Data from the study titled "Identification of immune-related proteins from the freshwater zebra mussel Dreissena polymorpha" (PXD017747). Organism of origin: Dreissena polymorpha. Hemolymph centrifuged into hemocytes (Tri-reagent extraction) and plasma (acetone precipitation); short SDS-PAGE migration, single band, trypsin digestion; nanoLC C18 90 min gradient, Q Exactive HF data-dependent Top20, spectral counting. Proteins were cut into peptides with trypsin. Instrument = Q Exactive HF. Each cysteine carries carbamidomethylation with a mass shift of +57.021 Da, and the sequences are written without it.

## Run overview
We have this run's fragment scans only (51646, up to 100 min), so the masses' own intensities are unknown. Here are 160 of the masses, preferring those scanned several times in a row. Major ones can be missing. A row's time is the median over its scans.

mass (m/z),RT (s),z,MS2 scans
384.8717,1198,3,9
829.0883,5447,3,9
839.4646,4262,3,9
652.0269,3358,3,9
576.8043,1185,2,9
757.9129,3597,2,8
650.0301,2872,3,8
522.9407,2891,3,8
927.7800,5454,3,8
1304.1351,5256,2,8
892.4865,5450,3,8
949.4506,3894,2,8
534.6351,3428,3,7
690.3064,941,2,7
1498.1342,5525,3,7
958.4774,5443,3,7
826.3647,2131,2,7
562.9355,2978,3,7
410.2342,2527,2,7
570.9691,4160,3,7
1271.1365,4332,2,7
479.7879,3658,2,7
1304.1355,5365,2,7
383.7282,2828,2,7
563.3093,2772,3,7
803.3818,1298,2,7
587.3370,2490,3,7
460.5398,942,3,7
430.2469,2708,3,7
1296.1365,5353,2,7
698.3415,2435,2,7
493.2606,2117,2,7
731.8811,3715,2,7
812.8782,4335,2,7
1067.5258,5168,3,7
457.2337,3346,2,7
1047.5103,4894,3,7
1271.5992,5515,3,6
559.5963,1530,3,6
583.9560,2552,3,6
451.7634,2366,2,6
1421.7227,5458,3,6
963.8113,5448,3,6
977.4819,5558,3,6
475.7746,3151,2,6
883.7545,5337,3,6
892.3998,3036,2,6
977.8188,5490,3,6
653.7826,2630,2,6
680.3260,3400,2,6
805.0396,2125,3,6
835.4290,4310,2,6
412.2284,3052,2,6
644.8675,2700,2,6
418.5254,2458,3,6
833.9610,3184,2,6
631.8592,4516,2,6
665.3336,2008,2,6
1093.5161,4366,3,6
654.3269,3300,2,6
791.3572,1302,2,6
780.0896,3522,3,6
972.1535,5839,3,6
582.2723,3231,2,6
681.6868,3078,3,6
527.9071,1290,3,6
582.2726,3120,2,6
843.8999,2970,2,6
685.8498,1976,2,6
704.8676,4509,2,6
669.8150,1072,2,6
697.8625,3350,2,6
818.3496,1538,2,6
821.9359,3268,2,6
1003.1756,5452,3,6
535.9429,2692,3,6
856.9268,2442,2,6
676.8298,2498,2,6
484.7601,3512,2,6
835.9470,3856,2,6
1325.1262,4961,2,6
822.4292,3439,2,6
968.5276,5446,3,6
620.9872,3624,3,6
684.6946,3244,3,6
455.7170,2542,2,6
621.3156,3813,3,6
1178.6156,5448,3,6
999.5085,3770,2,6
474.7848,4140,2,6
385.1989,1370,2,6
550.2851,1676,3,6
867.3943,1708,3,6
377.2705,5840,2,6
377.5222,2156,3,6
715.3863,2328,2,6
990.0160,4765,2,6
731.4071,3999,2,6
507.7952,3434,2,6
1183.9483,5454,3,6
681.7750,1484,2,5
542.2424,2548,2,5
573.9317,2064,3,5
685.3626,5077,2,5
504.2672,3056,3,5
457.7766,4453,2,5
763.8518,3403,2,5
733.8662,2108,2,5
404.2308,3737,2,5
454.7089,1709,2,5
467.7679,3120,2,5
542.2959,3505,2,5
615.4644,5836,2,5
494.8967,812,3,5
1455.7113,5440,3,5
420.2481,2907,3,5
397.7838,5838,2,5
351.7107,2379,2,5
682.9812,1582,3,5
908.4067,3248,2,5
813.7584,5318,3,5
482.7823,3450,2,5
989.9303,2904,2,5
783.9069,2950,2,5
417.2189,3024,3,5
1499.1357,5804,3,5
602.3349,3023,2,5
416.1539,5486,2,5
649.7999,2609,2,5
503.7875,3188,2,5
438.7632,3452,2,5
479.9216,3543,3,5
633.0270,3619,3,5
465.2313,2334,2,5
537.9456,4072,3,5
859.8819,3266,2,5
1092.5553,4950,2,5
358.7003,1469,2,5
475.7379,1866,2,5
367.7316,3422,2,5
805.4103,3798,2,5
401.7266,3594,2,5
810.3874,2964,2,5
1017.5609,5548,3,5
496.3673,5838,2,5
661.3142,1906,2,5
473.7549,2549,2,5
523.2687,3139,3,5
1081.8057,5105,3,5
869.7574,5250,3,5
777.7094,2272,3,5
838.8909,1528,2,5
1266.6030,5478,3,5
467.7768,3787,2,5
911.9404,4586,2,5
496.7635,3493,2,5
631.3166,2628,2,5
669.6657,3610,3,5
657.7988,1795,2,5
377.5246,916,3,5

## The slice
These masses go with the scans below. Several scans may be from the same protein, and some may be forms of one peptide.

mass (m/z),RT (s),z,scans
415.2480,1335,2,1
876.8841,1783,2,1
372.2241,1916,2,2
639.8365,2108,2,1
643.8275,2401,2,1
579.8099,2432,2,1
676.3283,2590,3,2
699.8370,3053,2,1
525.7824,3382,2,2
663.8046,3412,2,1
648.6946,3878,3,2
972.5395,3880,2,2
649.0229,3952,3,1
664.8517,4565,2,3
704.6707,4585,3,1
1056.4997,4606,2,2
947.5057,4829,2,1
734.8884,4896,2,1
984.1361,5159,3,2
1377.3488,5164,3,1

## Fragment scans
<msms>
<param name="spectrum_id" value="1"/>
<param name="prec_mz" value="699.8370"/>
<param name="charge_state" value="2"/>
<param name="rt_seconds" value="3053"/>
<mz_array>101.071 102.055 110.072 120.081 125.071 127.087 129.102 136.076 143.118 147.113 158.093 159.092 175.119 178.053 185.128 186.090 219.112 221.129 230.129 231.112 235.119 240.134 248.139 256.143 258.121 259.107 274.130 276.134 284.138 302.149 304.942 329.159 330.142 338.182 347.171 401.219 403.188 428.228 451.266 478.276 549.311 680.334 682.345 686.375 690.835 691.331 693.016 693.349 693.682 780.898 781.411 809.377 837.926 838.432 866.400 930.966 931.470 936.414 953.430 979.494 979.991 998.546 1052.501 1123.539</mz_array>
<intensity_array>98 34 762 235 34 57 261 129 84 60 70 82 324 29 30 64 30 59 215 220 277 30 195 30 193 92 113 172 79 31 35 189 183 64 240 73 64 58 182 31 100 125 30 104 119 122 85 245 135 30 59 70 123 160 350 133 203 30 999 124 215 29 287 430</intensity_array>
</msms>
Shortlist:
1. QFAVSGENDLYR: 99%
Fragment matches: a(1) (101.071), imm E (102.055), imm F (120.081), imm Y (136.076), y(1)-NH3 (158.093), y(1) (175.119), FA internal (219.112), a(2) (248.139), b(2)-H2O (258.121), b(2)-NH3 (259.107), b(2) (276.134), b(3)-H2O (329.159), b(3)-NH3 (330.142), y(2) (338.182), b(3) (347.171), b(4)-H2O (428.228), y(3) (451.266), y(5) (680.334), precursor-H2O²⁺ (690.835), precursor-H2O²⁺ M+1 (691.331), y(6) (809.377), y(7) (866.400), y(8) (953.430), y(9) (1052.501), y(10) (1123.539)
Probably co-isolated: HPWNAGYRDNVVHAVFGR, 3+, precursor 699.02. Ions: b(2) (235.119), y(4) (478.276), y(5) (549.311), y(6) (686.375), y(9) (998.546)

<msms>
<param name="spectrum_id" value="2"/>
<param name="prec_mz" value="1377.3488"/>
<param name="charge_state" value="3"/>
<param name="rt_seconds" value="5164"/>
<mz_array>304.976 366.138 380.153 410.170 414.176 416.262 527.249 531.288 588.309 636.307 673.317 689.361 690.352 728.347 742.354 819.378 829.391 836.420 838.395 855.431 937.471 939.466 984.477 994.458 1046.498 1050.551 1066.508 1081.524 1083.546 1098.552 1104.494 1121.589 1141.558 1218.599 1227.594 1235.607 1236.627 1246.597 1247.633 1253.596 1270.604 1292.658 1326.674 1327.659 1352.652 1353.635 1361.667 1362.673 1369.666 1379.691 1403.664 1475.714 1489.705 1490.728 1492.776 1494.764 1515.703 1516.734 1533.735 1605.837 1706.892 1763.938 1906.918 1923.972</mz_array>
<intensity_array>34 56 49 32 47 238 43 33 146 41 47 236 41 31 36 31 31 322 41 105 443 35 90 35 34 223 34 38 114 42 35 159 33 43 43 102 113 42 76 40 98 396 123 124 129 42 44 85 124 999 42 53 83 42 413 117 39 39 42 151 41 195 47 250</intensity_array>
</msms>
Shortlist:
1. DKPKTDNWLEVYNAETSNICGTLISGNALTFSGDQLR selected as M+2: 60%
Fragment matches: y(3) (416.262), y(4) (531.288), y(5) (588.309), b(14)-NH3²⁺ (829.391), b(9)-NH3 (1081.524), b(9) (1098.552), y(23)-H2O²⁺ (1218.599), b(10) (1227.594), b(11) (1326.674), b(12) (1489.705), y(28)²⁺ (1515.703)

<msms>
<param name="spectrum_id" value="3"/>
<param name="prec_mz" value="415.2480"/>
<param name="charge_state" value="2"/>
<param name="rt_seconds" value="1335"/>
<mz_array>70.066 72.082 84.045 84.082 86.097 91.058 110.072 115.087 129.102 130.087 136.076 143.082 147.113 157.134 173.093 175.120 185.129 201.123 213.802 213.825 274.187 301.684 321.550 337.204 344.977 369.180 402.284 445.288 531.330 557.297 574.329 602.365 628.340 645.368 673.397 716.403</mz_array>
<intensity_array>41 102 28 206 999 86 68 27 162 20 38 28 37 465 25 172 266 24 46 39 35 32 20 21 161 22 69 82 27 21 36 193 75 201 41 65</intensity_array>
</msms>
Shortlist:
1. LAAEK[Carbamyl]VR: 90%
Fragment matches: imm V (72.082), imm E-H2O (84.045), imm L/I (86.097), AA-CO internal (115.087), AA internal (143.082), a(2) (157.134), y(1) (175.120), b(2) (185.129), y(2) (274.187), y(3) (445.288), y(4)-NH3 (557.297), y(4) (574.329), y(5)-NH3 (628.340), y(5) (645.368), y(6) (716.403)

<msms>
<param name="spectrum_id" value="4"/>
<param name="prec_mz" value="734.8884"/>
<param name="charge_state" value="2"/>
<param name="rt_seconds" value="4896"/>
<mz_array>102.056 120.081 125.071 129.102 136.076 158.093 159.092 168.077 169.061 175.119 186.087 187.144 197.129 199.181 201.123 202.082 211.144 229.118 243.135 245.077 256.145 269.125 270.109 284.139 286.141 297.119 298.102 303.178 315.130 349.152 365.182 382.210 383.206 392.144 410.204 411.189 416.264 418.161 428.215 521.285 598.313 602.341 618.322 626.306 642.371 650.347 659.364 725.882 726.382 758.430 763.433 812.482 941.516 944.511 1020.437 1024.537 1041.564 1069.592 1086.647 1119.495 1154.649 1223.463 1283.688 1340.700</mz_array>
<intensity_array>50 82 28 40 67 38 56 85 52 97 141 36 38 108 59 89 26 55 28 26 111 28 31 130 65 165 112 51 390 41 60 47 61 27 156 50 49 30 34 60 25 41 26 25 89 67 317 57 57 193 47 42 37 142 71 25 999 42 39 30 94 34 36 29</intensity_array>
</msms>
Shortlist:
1. QGELPWVGWIGAR: 99%
Fragment matches: imm E (102.056), a(2) (158.093), imm W (159.092), b(2)-H2O (168.077), b(2)-NH3 (169.061), y(1) (175.119), b(2) (186.087), LP internal (211.144), EL internal (243.135), PW-CO internal (256.145), PW internal (284.139), b(3)-H2O (297.119), b(3)-NH3 (298.102), y(3) (303.178), b(3) (315.130), PWV internal (383.206), b(4)-H2O (410.204), b(4)-NH3 (411.189), y(4) (416.264), b(4) (428.215), y(9)²⁺ (521.285), y(5) (602.341), PWVGW internal (626.306), y(6) (659.364), precursor-H2O²⁺ (725.882), precursor-NH3²⁺ (726.382), y(7) (758.430), y(8) (944.511), y(9)-NH3 (1024.537), y(9) (1041.564), y(10) (1154.649), y(11) (1283.688), y(12) (1340.700)

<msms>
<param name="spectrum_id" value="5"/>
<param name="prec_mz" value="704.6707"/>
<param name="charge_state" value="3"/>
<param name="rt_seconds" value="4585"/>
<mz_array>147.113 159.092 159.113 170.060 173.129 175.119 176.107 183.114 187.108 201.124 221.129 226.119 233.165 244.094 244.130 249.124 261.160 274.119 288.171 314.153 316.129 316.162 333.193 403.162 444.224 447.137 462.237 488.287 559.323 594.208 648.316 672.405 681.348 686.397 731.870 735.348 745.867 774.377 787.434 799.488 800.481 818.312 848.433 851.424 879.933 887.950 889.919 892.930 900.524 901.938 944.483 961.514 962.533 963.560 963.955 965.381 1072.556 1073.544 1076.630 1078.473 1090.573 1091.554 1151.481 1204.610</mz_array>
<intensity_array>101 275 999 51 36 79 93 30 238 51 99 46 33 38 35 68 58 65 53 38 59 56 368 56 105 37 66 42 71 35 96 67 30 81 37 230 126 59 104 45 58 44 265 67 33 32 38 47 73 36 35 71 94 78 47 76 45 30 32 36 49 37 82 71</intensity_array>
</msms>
Shortlist:
1. SVFTDDDKNEILSWEWK: 99%
Fragment matches: y(1) (147.113), imm W (159.092), a(2) (159.113), LS-CO internal (173.129), LS-H2O internal (183.114), b(2) (187.108), LS internal (201.124), FT-CO internal (221.129), NE internal (244.094), DK internal (244.130), FT internal (249.124), SW internal (274.119), WE internal (316.129), b(3)-H2O (316.162), y(2) (333.193), SWE internal (403.162), y(3)-H2O (444.224), TDDD internal (447.137), y(3) (462.237), y(4) (648.316), y(5) (735.348), y(6) (848.433), y(14)²⁺ (889.919), y(7)-NH3 (944.483), y(7) (961.514), y(8)-H2O (1072.556), b(10) (1151.481), y(9) (1204.610)

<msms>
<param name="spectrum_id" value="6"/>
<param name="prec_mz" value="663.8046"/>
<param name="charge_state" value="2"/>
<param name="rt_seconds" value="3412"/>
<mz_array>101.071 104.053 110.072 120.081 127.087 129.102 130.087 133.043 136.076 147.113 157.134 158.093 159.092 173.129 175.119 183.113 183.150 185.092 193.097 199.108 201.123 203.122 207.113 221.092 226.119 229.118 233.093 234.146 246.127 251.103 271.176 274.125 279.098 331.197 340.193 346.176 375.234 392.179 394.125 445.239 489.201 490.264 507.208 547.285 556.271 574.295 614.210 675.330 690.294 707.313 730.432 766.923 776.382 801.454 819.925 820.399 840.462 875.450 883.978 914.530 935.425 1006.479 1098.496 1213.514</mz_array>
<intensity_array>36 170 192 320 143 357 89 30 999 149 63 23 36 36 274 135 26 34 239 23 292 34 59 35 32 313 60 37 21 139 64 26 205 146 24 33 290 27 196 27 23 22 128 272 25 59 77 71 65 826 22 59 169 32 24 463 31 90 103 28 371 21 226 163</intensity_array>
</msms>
Shortlist:
1. LDYDICGDSLR: 99%
Fragment matches: imm C(cam) (133.043), imm Y (136.076), y(1)-NH3 (158.093), y(1) (175.119), a(2) (201.123), b(2) (229.118), DY-CO internal (251.103), y(2)-NH3 (271.176), DY internal (279.098), y(3) (375.234), b(3) (392.179), DYD internal (394.125), b(4)-H2O (489.201), y(4) (490.264), b(4) (507.208), y(5) (547.285), y(6)-NH3 (690.294), y(6) (707.313), y(7) (820.399), y(8) (935.425), y(9) (1098.496), y(10) (1213.514)

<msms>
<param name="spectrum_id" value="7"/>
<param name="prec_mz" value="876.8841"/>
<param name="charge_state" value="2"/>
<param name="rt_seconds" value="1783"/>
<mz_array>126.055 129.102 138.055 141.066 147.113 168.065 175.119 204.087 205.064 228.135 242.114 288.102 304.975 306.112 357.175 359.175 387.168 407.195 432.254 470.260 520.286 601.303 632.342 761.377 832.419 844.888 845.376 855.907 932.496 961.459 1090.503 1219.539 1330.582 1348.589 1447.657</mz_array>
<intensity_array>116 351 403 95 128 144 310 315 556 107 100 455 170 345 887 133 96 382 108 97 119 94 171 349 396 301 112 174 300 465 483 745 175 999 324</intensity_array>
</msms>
Shortlist:
1. M[Oxidation]GTVEEEEAEAEKER: 99%
Fragment matches: b(2)-CH4SO (141.066), y(1) (175.119), b(2) (205.064), b(3)-CH4SO (242.114), b(3)-H2O (288.102), b(3) (306.112), b(4)-H2O (387.168), y(3) (432.254), y(5) (632.342), y(6) (761.377), y(7) (832.419), precursor-CH4SO²⁺ (844.888), y(8) (961.459), y(9) (1090.503), y(10) (1219.539), y(11)-H2O (1330.582), y(11) (1348.589), y(12) (1447.657)

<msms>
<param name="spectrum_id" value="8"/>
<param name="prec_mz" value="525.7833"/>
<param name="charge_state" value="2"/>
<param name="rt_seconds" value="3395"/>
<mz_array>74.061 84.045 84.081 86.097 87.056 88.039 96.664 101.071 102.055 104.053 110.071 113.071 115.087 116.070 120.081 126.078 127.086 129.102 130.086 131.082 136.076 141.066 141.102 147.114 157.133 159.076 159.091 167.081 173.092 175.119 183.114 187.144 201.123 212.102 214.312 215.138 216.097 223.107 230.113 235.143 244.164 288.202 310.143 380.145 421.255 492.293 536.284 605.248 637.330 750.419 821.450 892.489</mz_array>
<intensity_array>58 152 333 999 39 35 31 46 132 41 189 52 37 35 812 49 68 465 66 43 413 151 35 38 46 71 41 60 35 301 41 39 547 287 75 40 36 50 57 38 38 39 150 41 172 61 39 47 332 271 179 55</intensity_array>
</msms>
Shortlist:
1. GTAALTDFVR: 99%
Fragment matches: imm T (74.061), imm L/I (86.097), imm D (88.039), imm F (120.081), a(2) (131.082), b(2)-H2O (141.066), b(2) (159.076), TA internal (173.092), y(1) (175.119), LT-CO internal (187.144), b(3)-H2O (212.102), LT internal (215.138), b(3) (230.113), y(3) (421.255), y(4) (536.284), y(5) (637.330), y(6) (750.419), y(7) (821.450), y(8) (892.489)

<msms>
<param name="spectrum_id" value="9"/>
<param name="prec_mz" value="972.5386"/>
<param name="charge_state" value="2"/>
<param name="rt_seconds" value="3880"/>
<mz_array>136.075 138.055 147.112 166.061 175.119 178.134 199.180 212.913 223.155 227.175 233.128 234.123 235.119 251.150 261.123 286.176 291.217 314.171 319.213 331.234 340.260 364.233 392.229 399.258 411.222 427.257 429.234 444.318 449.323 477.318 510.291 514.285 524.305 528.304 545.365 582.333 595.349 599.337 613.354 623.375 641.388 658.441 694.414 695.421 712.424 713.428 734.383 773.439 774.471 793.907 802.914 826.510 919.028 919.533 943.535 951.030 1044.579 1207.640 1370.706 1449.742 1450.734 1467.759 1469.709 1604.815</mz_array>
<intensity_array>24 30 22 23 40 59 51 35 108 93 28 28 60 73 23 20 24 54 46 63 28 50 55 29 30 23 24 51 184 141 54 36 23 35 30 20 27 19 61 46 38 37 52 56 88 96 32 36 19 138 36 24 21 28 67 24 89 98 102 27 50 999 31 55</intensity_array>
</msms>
Shortlist:
1. IILHPYYTGLSNINGIR: 99%
Fragment matches: imm Y (136.075), y(1) (175.119), a(2) (199.180), LH-CO internal (223.155), b(2) (227.175), PY-CO internal (233.128), HP internal (235.119), LH internal (251.150), PY internal (261.123), b(3) (340.260), ILH internal (364.233), a(4) (449.323), b(4) (477.318), y(10)-NH3²⁺ (514.285), y(13)²⁺ (734.383), y(14)-H2O²⁺ (793.907), y(14)²⁺ (802.914), y(9) (943.535), y(10) (1044.579), y(11) (1207.640), y(12) (1370.706), y(13)-H2O (1449.742), y(13)-NH3 (1450.734), y(13) (1467.759), y(14) (1604.815)

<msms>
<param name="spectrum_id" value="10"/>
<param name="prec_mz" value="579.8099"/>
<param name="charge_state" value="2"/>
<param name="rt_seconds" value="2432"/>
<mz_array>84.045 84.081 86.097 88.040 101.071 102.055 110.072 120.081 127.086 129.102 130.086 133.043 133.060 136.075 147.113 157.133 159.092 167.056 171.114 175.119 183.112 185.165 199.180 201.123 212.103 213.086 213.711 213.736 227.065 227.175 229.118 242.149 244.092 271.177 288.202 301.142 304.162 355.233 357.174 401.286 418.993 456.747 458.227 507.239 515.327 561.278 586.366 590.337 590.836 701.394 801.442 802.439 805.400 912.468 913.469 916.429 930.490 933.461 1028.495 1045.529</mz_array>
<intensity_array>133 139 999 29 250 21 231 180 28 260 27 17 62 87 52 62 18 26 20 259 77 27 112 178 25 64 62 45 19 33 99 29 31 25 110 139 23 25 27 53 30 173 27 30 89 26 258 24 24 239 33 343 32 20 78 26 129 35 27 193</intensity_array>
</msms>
Shortlist:
1. IDQTDANIIR: 99%
Fragment matches: imm Q-NH3 (84.045), imm L/I (86.097), imm D (88.040), imm Q (101.071), y(1) (175.119), II-CO internal (199.180), a(2) (201.123), II internal (227.175), b(2) (229.118), DQ internal (244.092), y(2)-NH3 (271.177), y(2) (288.202), b(3) (357.174), y(3) (401.286), y(8)-H2O²⁺ (456.747), b(4) (458.227), y(4) (515.327), y(5) (586.366), y(6) (701.394), y(7) (802.439), y(8)-NH3 (913.469), y(8) (930.490), y(9)-NH3 (1028.495), y(9) (1045.529)

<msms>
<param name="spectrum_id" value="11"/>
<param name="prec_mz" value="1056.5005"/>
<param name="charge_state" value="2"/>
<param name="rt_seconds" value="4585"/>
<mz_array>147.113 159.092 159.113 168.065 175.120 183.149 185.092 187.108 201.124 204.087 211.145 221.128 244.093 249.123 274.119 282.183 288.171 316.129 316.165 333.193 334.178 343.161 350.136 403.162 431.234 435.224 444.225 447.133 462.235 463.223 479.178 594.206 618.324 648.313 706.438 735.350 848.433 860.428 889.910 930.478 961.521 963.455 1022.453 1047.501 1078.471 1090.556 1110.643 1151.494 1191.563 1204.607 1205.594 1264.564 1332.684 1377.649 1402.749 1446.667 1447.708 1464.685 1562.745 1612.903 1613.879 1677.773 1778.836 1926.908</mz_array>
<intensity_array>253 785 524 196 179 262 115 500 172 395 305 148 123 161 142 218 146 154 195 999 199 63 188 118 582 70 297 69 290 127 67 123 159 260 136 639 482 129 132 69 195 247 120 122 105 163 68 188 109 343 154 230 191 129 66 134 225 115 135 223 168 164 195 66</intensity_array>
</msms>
The same neutral mass as scan 5, at another charge and at about the same time. The peaks in common include that scan's y(2), y(3), y(4), y(5), y(6), y(7), y(9) and y(14)²⁺.
Shortlist:
1. SVFTDDDKNEILSWEWK: 99%
Fragment matches: y(1) (147.113), imm W (159.092), a(2) (159.113), b(2) (187.108), LS internal (201.124), FT-CO internal (221.128), NE internal (244.093), FT internal (249.123), SW internal (274.119), WE internal (316.129), b(3)-H2O (316.165), y(2) (333.193), b(3) (334.178), SWE internal (403.162), b(4) (435.224), y(3)-H2O (444.225), TDDD internal (447.133), y(3) (462.235), FTDD internal (479.178), y(4) (648.313), y(5) (735.350), y(6) (848.433), y(14)²⁺ (889.910), y(7) (961.521), y(15)²⁺ (963.455), b(9) (1022.453), precursor-H2O²⁺ (1047.501), y(8) (1090.556), b(10) (1151.494), y(9) (1204.607), b(11) (1264.564), y(10) (1332.684), b(12) (1377.649), b(13)-H2O (1446.667), y(11) (1447.708), b(13) (1464.685), y(12) (1562.745), y(13) (1677.773), y(14) (1778.836)

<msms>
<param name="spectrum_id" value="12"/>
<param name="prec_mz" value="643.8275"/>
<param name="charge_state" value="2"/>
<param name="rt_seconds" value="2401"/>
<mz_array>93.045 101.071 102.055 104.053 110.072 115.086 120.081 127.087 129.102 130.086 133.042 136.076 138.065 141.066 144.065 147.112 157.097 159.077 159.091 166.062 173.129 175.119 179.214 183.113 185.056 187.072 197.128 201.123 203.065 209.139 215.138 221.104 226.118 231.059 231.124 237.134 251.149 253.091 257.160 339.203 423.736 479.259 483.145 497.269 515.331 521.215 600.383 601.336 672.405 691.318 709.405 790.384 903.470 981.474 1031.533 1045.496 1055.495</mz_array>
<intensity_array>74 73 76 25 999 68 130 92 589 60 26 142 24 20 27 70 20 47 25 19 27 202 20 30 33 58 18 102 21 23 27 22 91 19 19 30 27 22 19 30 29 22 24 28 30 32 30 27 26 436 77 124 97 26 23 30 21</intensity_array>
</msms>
Shortlist:
1. TGPQLVPSATCR: 99%
Fragment matches: imm Q (101.071), imm C(cam) (133.042), b(2)-H2O (141.066), b(2) (159.077), y(1) (175.119), PQL internal (339.203), b(5)-H2O (479.259), b(5) (497.269), y(6) (691.318), y(7) (790.384), y(8) (903.470), y(9) (1031.533)

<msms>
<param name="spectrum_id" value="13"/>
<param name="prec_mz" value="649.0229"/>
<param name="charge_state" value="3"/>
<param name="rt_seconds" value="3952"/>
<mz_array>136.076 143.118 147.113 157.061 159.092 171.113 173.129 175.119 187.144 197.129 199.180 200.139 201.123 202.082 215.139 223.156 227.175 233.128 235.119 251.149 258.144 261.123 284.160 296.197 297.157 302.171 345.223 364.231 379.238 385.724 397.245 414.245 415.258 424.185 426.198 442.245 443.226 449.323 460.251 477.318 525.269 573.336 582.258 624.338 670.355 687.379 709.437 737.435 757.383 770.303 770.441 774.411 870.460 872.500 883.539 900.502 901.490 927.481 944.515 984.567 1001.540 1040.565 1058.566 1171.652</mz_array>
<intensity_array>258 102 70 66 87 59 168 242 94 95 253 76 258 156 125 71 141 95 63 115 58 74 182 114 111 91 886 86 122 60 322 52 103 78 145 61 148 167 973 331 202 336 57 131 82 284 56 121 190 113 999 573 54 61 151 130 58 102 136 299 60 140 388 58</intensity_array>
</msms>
Against scan 9, this peptide measures about 0.98 Da heavier. The peaks in common include that scan's b(2), b(4) and y(1). Shifted by that mass: scan 9's y(9) to 944.515.
Shortlist:
1. IILHPYYTGLSNIN[Deamidated]GIR: 99%
Fragment matches: imm Y (136.076), GL-CO internal (143.118), GL internal (171.113), LS-CO internal (173.129), y(1) (175.119), a(2) (199.180), LS internal (201.123), SN internal (202.082), LH-CO internal (223.156), b(2) (227.175), PY-CO internal (233.128), HP internal (235.119), LH internal (251.149), GLS internal (258.144), PY internal (261.123), y(3) (345.223), PYY internal (424.185), y(4)-NH3 (443.226), a(4) (449.323), y(4) (460.251), b(4) (477.318), y(5) (573.336), PYYTG internal (582.258), y(6)-NH3 (670.355), y(6) (687.379), a(6) (709.437), b(6) (737.435), y(7)-NH3 (757.383), y(7) (774.411), y(8)-NH3 (870.460), a(7) (872.500), b(7) (900.502), y(9)-NH3 (927.481), y(9) (944.515), b(8) (1001.540), b(9)-H2O (1040.565), b(9) (1058.566), b(10) (1171.652)

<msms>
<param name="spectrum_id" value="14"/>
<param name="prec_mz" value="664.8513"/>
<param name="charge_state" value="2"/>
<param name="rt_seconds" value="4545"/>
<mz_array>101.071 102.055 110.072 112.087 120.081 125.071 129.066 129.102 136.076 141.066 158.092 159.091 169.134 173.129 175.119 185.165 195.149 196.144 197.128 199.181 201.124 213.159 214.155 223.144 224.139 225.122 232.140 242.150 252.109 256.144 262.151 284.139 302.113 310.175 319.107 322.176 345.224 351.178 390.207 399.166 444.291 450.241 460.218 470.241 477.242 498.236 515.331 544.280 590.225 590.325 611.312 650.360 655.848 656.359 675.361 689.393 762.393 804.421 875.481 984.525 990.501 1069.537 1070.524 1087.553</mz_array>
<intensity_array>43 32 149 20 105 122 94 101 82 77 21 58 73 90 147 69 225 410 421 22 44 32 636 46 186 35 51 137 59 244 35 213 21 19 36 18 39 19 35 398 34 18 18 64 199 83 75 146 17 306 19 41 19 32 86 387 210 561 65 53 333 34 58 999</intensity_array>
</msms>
Shortlist:
1. QLPWDVLSQSR: 99%
Fragment matches: a(1) (101.071), imm R-NH3 (112.087), y(1)-NH3 (158.092), imm W (159.091), LS-CO internal (173.129), y(1) (175.119), VL-CO internal (185.165), LS internal (201.124), VL internal (213.159), a(2) (214.155), b(2)-H2O (224.139), b(2)-NH3 (225.122), b(2) (242.150), PW-CO internal (256.144), y(2) (262.151), PW internal (284.139), WD internal (302.113), b(3)-NH3 (322.176), y(3) (390.207), PWD internal (399.166), y(4)-NH3 (460.218), y(4) (477.242), PWDV internal (498.236), y(9)²⁺ (544.280), y(5) (590.325), precursor-H2O²⁺ (655.848), y(6) (689.393), y(7) (804.421), y(8) (990.501), y(9)-H2O (1069.537), y(9)-NH3 (1070.524), y(9) (1087.553)

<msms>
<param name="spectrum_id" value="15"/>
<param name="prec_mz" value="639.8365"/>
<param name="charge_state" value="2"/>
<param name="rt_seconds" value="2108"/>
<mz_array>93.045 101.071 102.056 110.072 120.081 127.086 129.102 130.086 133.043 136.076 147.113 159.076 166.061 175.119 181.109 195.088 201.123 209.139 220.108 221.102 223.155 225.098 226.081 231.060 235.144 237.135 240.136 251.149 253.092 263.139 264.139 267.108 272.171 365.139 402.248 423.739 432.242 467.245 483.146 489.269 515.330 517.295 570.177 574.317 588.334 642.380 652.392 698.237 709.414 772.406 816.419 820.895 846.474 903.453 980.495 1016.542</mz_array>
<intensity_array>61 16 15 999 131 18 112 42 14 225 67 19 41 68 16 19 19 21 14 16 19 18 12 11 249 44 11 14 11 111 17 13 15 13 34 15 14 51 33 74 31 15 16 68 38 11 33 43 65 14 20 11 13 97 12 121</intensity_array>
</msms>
Shortlist:
1. YVLSNQGPSSVK: 85%
Fragment matches: imm Q (101.071), y(1)-H2O (129.102), y(1)-NH3 (130.086), imm Y (136.076), y(1) (147.113), a(2) (235.144), b(2) (263.139), y(5) (517.295), y(6) (574.317), y(8) (816.419), y(9) (903.453), y(10) (1016.542)

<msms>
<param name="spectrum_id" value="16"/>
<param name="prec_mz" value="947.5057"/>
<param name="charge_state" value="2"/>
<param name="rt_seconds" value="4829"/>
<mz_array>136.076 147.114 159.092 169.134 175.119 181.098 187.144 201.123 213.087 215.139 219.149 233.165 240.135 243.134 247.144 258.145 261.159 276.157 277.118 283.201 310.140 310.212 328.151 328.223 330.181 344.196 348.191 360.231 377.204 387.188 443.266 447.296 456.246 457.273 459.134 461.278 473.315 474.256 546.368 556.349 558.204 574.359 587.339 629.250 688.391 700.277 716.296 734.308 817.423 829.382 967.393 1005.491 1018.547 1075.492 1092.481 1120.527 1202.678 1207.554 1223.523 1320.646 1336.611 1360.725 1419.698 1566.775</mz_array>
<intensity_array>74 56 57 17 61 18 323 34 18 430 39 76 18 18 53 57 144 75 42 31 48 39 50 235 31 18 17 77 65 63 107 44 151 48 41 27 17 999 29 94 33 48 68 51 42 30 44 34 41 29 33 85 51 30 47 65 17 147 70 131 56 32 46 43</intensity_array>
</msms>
Shortlist:
1. TIIFVLSDGM[Oxidation]LTIPTEK: 90%
Fragment matches: y(1) (147.114), a(2) (187.144), LS internal (201.123), b(2) (215.139), FV-CO internal (219.149), IF-CO internal (233.165), FV internal (247.144), y(2)-H2O (258.145), IF internal (261.159), y(2) (276.157), PTE-H2O internal (310.140), b(3)-H2O (310.212), PTE internal (328.151), b(3) (328.223), IFV internal (360.231), y(3) (377.204), y(4)-H2O (456.246), b(4)-H2O (457.273), IIFV internal (473.315), y(4) (474.256), a(5) (546.368), b(5)-H2O (556.349), b(5) (574.359), y(5) (587.339), y(6) (688.391)

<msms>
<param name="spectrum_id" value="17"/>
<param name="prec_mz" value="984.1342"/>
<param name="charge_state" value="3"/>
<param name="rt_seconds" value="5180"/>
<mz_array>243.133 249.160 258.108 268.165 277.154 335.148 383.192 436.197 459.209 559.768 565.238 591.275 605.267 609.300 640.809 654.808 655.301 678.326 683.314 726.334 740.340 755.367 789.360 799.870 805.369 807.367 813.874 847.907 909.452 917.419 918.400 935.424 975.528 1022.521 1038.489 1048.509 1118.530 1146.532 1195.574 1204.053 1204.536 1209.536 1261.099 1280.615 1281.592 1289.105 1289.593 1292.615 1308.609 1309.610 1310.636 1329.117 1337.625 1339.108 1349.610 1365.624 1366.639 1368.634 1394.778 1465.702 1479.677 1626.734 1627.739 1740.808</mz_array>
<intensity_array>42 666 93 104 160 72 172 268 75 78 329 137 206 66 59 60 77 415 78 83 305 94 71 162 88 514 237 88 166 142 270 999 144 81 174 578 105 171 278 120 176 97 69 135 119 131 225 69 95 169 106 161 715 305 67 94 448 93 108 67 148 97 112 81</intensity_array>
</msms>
Shortlist:
1. LYPGLDTDRFFCVGNFIQEIETCR: 99%
Fragment matches: EI internal (243.133), a(2) (249.160), QE internal (258.108), PGL internal (268.165), b(2) (277.154), y(2) (335.148), PGLD internal (383.192), y(3) (436.197), y(7)-H2O²⁺ (459.209), y(4) (565.238), b(11)-NH3²⁺ (654.808), y(10)²⁺ (655.301), y(5) (678.326), y(6)-H2O (789.360), y(6) (807.367), y(7)-H2O (917.419), y(7)-NH3 (918.400), y(7) (935.424), y(16)²⁺ (1038.489), y(8) (1048.509), y(18)²⁺ (1146.532), y(9) (1195.574), y(19)²⁺ (1204.053), y(21)²⁺ (1289.105), b(22)²⁺ (1308.609), y(10) (1309.610), y(22)-NH3²⁺ (1329.117), y(22)²⁺ (1337.625), y(11)-NH3 (1349.610), y(11) (1366.639), y(12) (1465.702)

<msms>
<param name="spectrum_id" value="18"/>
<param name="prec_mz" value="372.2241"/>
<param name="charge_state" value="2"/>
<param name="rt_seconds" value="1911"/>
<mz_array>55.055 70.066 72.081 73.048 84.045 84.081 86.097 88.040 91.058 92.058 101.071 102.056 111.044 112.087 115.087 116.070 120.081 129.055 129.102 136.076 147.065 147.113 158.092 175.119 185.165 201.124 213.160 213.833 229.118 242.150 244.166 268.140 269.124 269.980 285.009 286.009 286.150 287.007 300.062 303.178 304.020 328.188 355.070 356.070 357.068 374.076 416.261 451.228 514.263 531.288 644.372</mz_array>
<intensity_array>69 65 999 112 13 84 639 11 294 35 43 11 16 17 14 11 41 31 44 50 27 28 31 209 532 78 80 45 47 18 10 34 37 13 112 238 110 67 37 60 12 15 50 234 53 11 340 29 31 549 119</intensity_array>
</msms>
Shortlist:
1. IVDLGAR: 20%
2. LVDLGAR: 20%
Fragment matches for the leading candidate: imm V (72.081), imm L/I (86.097), imm D (88.040), imm R-NH3 (112.087), y(1)-NH3 (158.092), y(1) (175.119), a(2) (185.165), DL-CO internal (201.124), b(2) (213.160), DL internal (229.118), LGA internal (242.150), y(3)-NH3 (286.150), y(3) (303.178), b(3) (328.188), y(4) (416.261), y(5)-NH3 (514.263), y(5) (531.288)

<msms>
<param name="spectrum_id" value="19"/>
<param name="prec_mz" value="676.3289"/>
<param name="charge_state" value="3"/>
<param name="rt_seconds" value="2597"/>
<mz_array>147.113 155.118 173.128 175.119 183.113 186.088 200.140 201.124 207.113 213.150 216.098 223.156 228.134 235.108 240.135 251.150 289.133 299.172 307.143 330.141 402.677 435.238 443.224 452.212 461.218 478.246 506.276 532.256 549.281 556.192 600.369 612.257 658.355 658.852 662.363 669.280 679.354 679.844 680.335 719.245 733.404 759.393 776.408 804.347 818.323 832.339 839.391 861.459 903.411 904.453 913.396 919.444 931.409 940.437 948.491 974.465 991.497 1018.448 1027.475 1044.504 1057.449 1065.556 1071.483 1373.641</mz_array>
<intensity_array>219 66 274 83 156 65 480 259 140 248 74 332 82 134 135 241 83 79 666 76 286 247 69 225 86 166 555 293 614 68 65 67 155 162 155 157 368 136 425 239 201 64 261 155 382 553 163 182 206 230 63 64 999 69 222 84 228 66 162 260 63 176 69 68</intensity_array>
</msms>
Shortlist: none found

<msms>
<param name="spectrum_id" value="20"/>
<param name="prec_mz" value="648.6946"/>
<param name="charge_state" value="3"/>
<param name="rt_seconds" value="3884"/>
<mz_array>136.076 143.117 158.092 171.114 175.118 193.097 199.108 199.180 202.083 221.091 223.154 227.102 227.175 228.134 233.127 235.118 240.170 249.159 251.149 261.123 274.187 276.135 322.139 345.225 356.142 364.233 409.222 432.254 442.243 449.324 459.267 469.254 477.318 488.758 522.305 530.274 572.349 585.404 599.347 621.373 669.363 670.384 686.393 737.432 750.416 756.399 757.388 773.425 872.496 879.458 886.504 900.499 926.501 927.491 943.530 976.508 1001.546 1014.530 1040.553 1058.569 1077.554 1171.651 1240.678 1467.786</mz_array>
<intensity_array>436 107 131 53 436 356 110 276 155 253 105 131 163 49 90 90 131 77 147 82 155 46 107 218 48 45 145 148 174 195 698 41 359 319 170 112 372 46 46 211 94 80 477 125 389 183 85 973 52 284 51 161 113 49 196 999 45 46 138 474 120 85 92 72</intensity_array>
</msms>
The same neutral mass as scan 9, in a different charge state and at about the same time. The peaks in common include scan 9's b(2), b(4), y(1) and y(9).
Shortlist:
1. IILHPYYTGLSNINGIR: 99%
Fragment matches: imm Y (136.076), GL-CO internal (143.117), y(1)-NH3 (158.092), GL internal (171.114), y(1) (175.118), a(2) (199.180), SN internal (202.083), LH-CO internal (223.154), b(2) (227.175), NI internal (228.134), PY-CO internal (233.127), HP internal (235.118), LH internal (251.149), PY internal (261.123), y(3) (345.225), ILH internal (364.233), y(4)-NH3 (442.243), a(4) (449.324), y(4) (459.267), b(4) (477.318), y(5) (572.349), y(6)-NH3 (669.363), y(6) (686.393), b(6) (737.432), y(7)-NH3 (756.399), y(7) (773.425), a(7) (872.496), y(8) (886.504), b(7) (900.499), y(9)-NH3 (926.501), y(9) (943.530), b(8) (1001.546), b(9)-H2O (1040.553), b(9) (1058.569), b(10) (1171.651), b(11)-H2O (1240.678)
Probably co-isolated: GYTPEEVIFSR, 2+, precursor 649.32. Ions: b(2) (221.091), b(3) (322.139), y(3) (409.222), y(4) (522.305), y(5) (621.373), y(6) (750.416), y(7) (879.458), y(8) (976.508), y(9) (1077.554)

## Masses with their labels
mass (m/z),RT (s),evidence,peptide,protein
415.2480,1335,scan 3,LAAEK[Carbamyl]VR,Peptidase S1 domain-containing protein (A0A9D4FGA7)
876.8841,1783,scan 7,M[Oxidation]GTVEEEEAEAEKER,Peptidase S1 domain-containing protein (A0A9D4FGA7)
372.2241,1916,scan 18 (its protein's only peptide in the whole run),IVDLGAR (only a guess),"Leucine-rich repeat-containing protein 9 (A0A9D4LAA3), if the peptide is right (rests on one peptide)"
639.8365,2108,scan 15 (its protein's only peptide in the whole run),YVLSNQGPSSVK,Integrin alpha-2 domain-containing protein (A0A9D3Y583) (rests on one peptide)
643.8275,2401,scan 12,TGPQLVPSATCR,Calx-beta domain-containing protein (A0A9D4M330)
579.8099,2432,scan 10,IDQTDANIIR,Fibrinogen C-terminal domain-containing protein (A0A9D4RJ26)
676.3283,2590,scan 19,no label,-
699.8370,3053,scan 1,QFAVSGENDLYR,Fibrinogen C-terminal domain-containing protein (A0A9D4RJ26)
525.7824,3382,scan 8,GTAALTDFVR,Calx-beta domain-containing protein (A0A9D4M330)
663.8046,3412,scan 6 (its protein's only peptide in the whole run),LDYDICGDSLR,Sushi domain-containing protein (A0A9D4RI95) (rests on one peptide)
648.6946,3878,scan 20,IILHPYYTGLSNINGIR,Peptidase S1 domain-containing protein (A0A9D4FGA7)
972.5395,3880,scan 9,IILHPYYTGLSNINGIR,Peptidase S1 domain-containing protein (A0A9D4FGA7)
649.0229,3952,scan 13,IILHPYYTGLSNIN[Deamidated]GIR,Peptidase S1 domain-containing protein (A0A9D4FGA7)
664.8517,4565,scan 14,QLPWDVLSQSR,Peptidase S1 domain-containing protein (A0A9D4FGA7)
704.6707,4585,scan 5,SVFTDDDKNEILSWEWK,Rho GDP-dissociation inhibitor (A0A9D4LPZ7)
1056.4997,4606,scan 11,SVFTDDDKNEILSWEWK,Rho GDP-dissociation inhibitor (A0A9D4LPZ7)
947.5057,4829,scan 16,TIIFVLSDGM[Oxidation]LTIPTEK,Peptidase S1 domain-containing protein (A0A9D4FGA7)
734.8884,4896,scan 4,QGELPWVGWIGAR,Peptidase S1 domain-containing protein (A0A9D4FGA7)
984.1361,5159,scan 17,LYPGLDTDRFFCVGNFIQEIETCR,Peptidase S1 domain-containing protein (A0A9D4FGA7)
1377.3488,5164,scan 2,DKPKTDNWLEVYNAETSNICGTLISGNALTFSGDQLR selected as M+2 (uncertain),-

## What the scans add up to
- Scans 1 and 10: 2 peptides of Fibrinogen C-terminal domain-containing protein (DPMN_032593, A0A9D4RJ26). These scans cover residues 195-204 and 605-616 of its 709 residues.
- Scans 3, 4, 7, 9, 13, 14, 16, 17 and 20: 7 peptides of Peptidase S1 domain-containing protein (DPMN_149688, A0A9D4FGA7). These scans cover residues 63-79, 184-196, 269-285, 353-363, 375-398, 458-472 and 493-499 of its 513 residues.
- Scans 8 and 12: 2 peptides of Calx-beta domain-containing protein (DPMN_033043, A0A9D4M330). These scans cover residues 374-383 and 656-667 of its 2932 residues.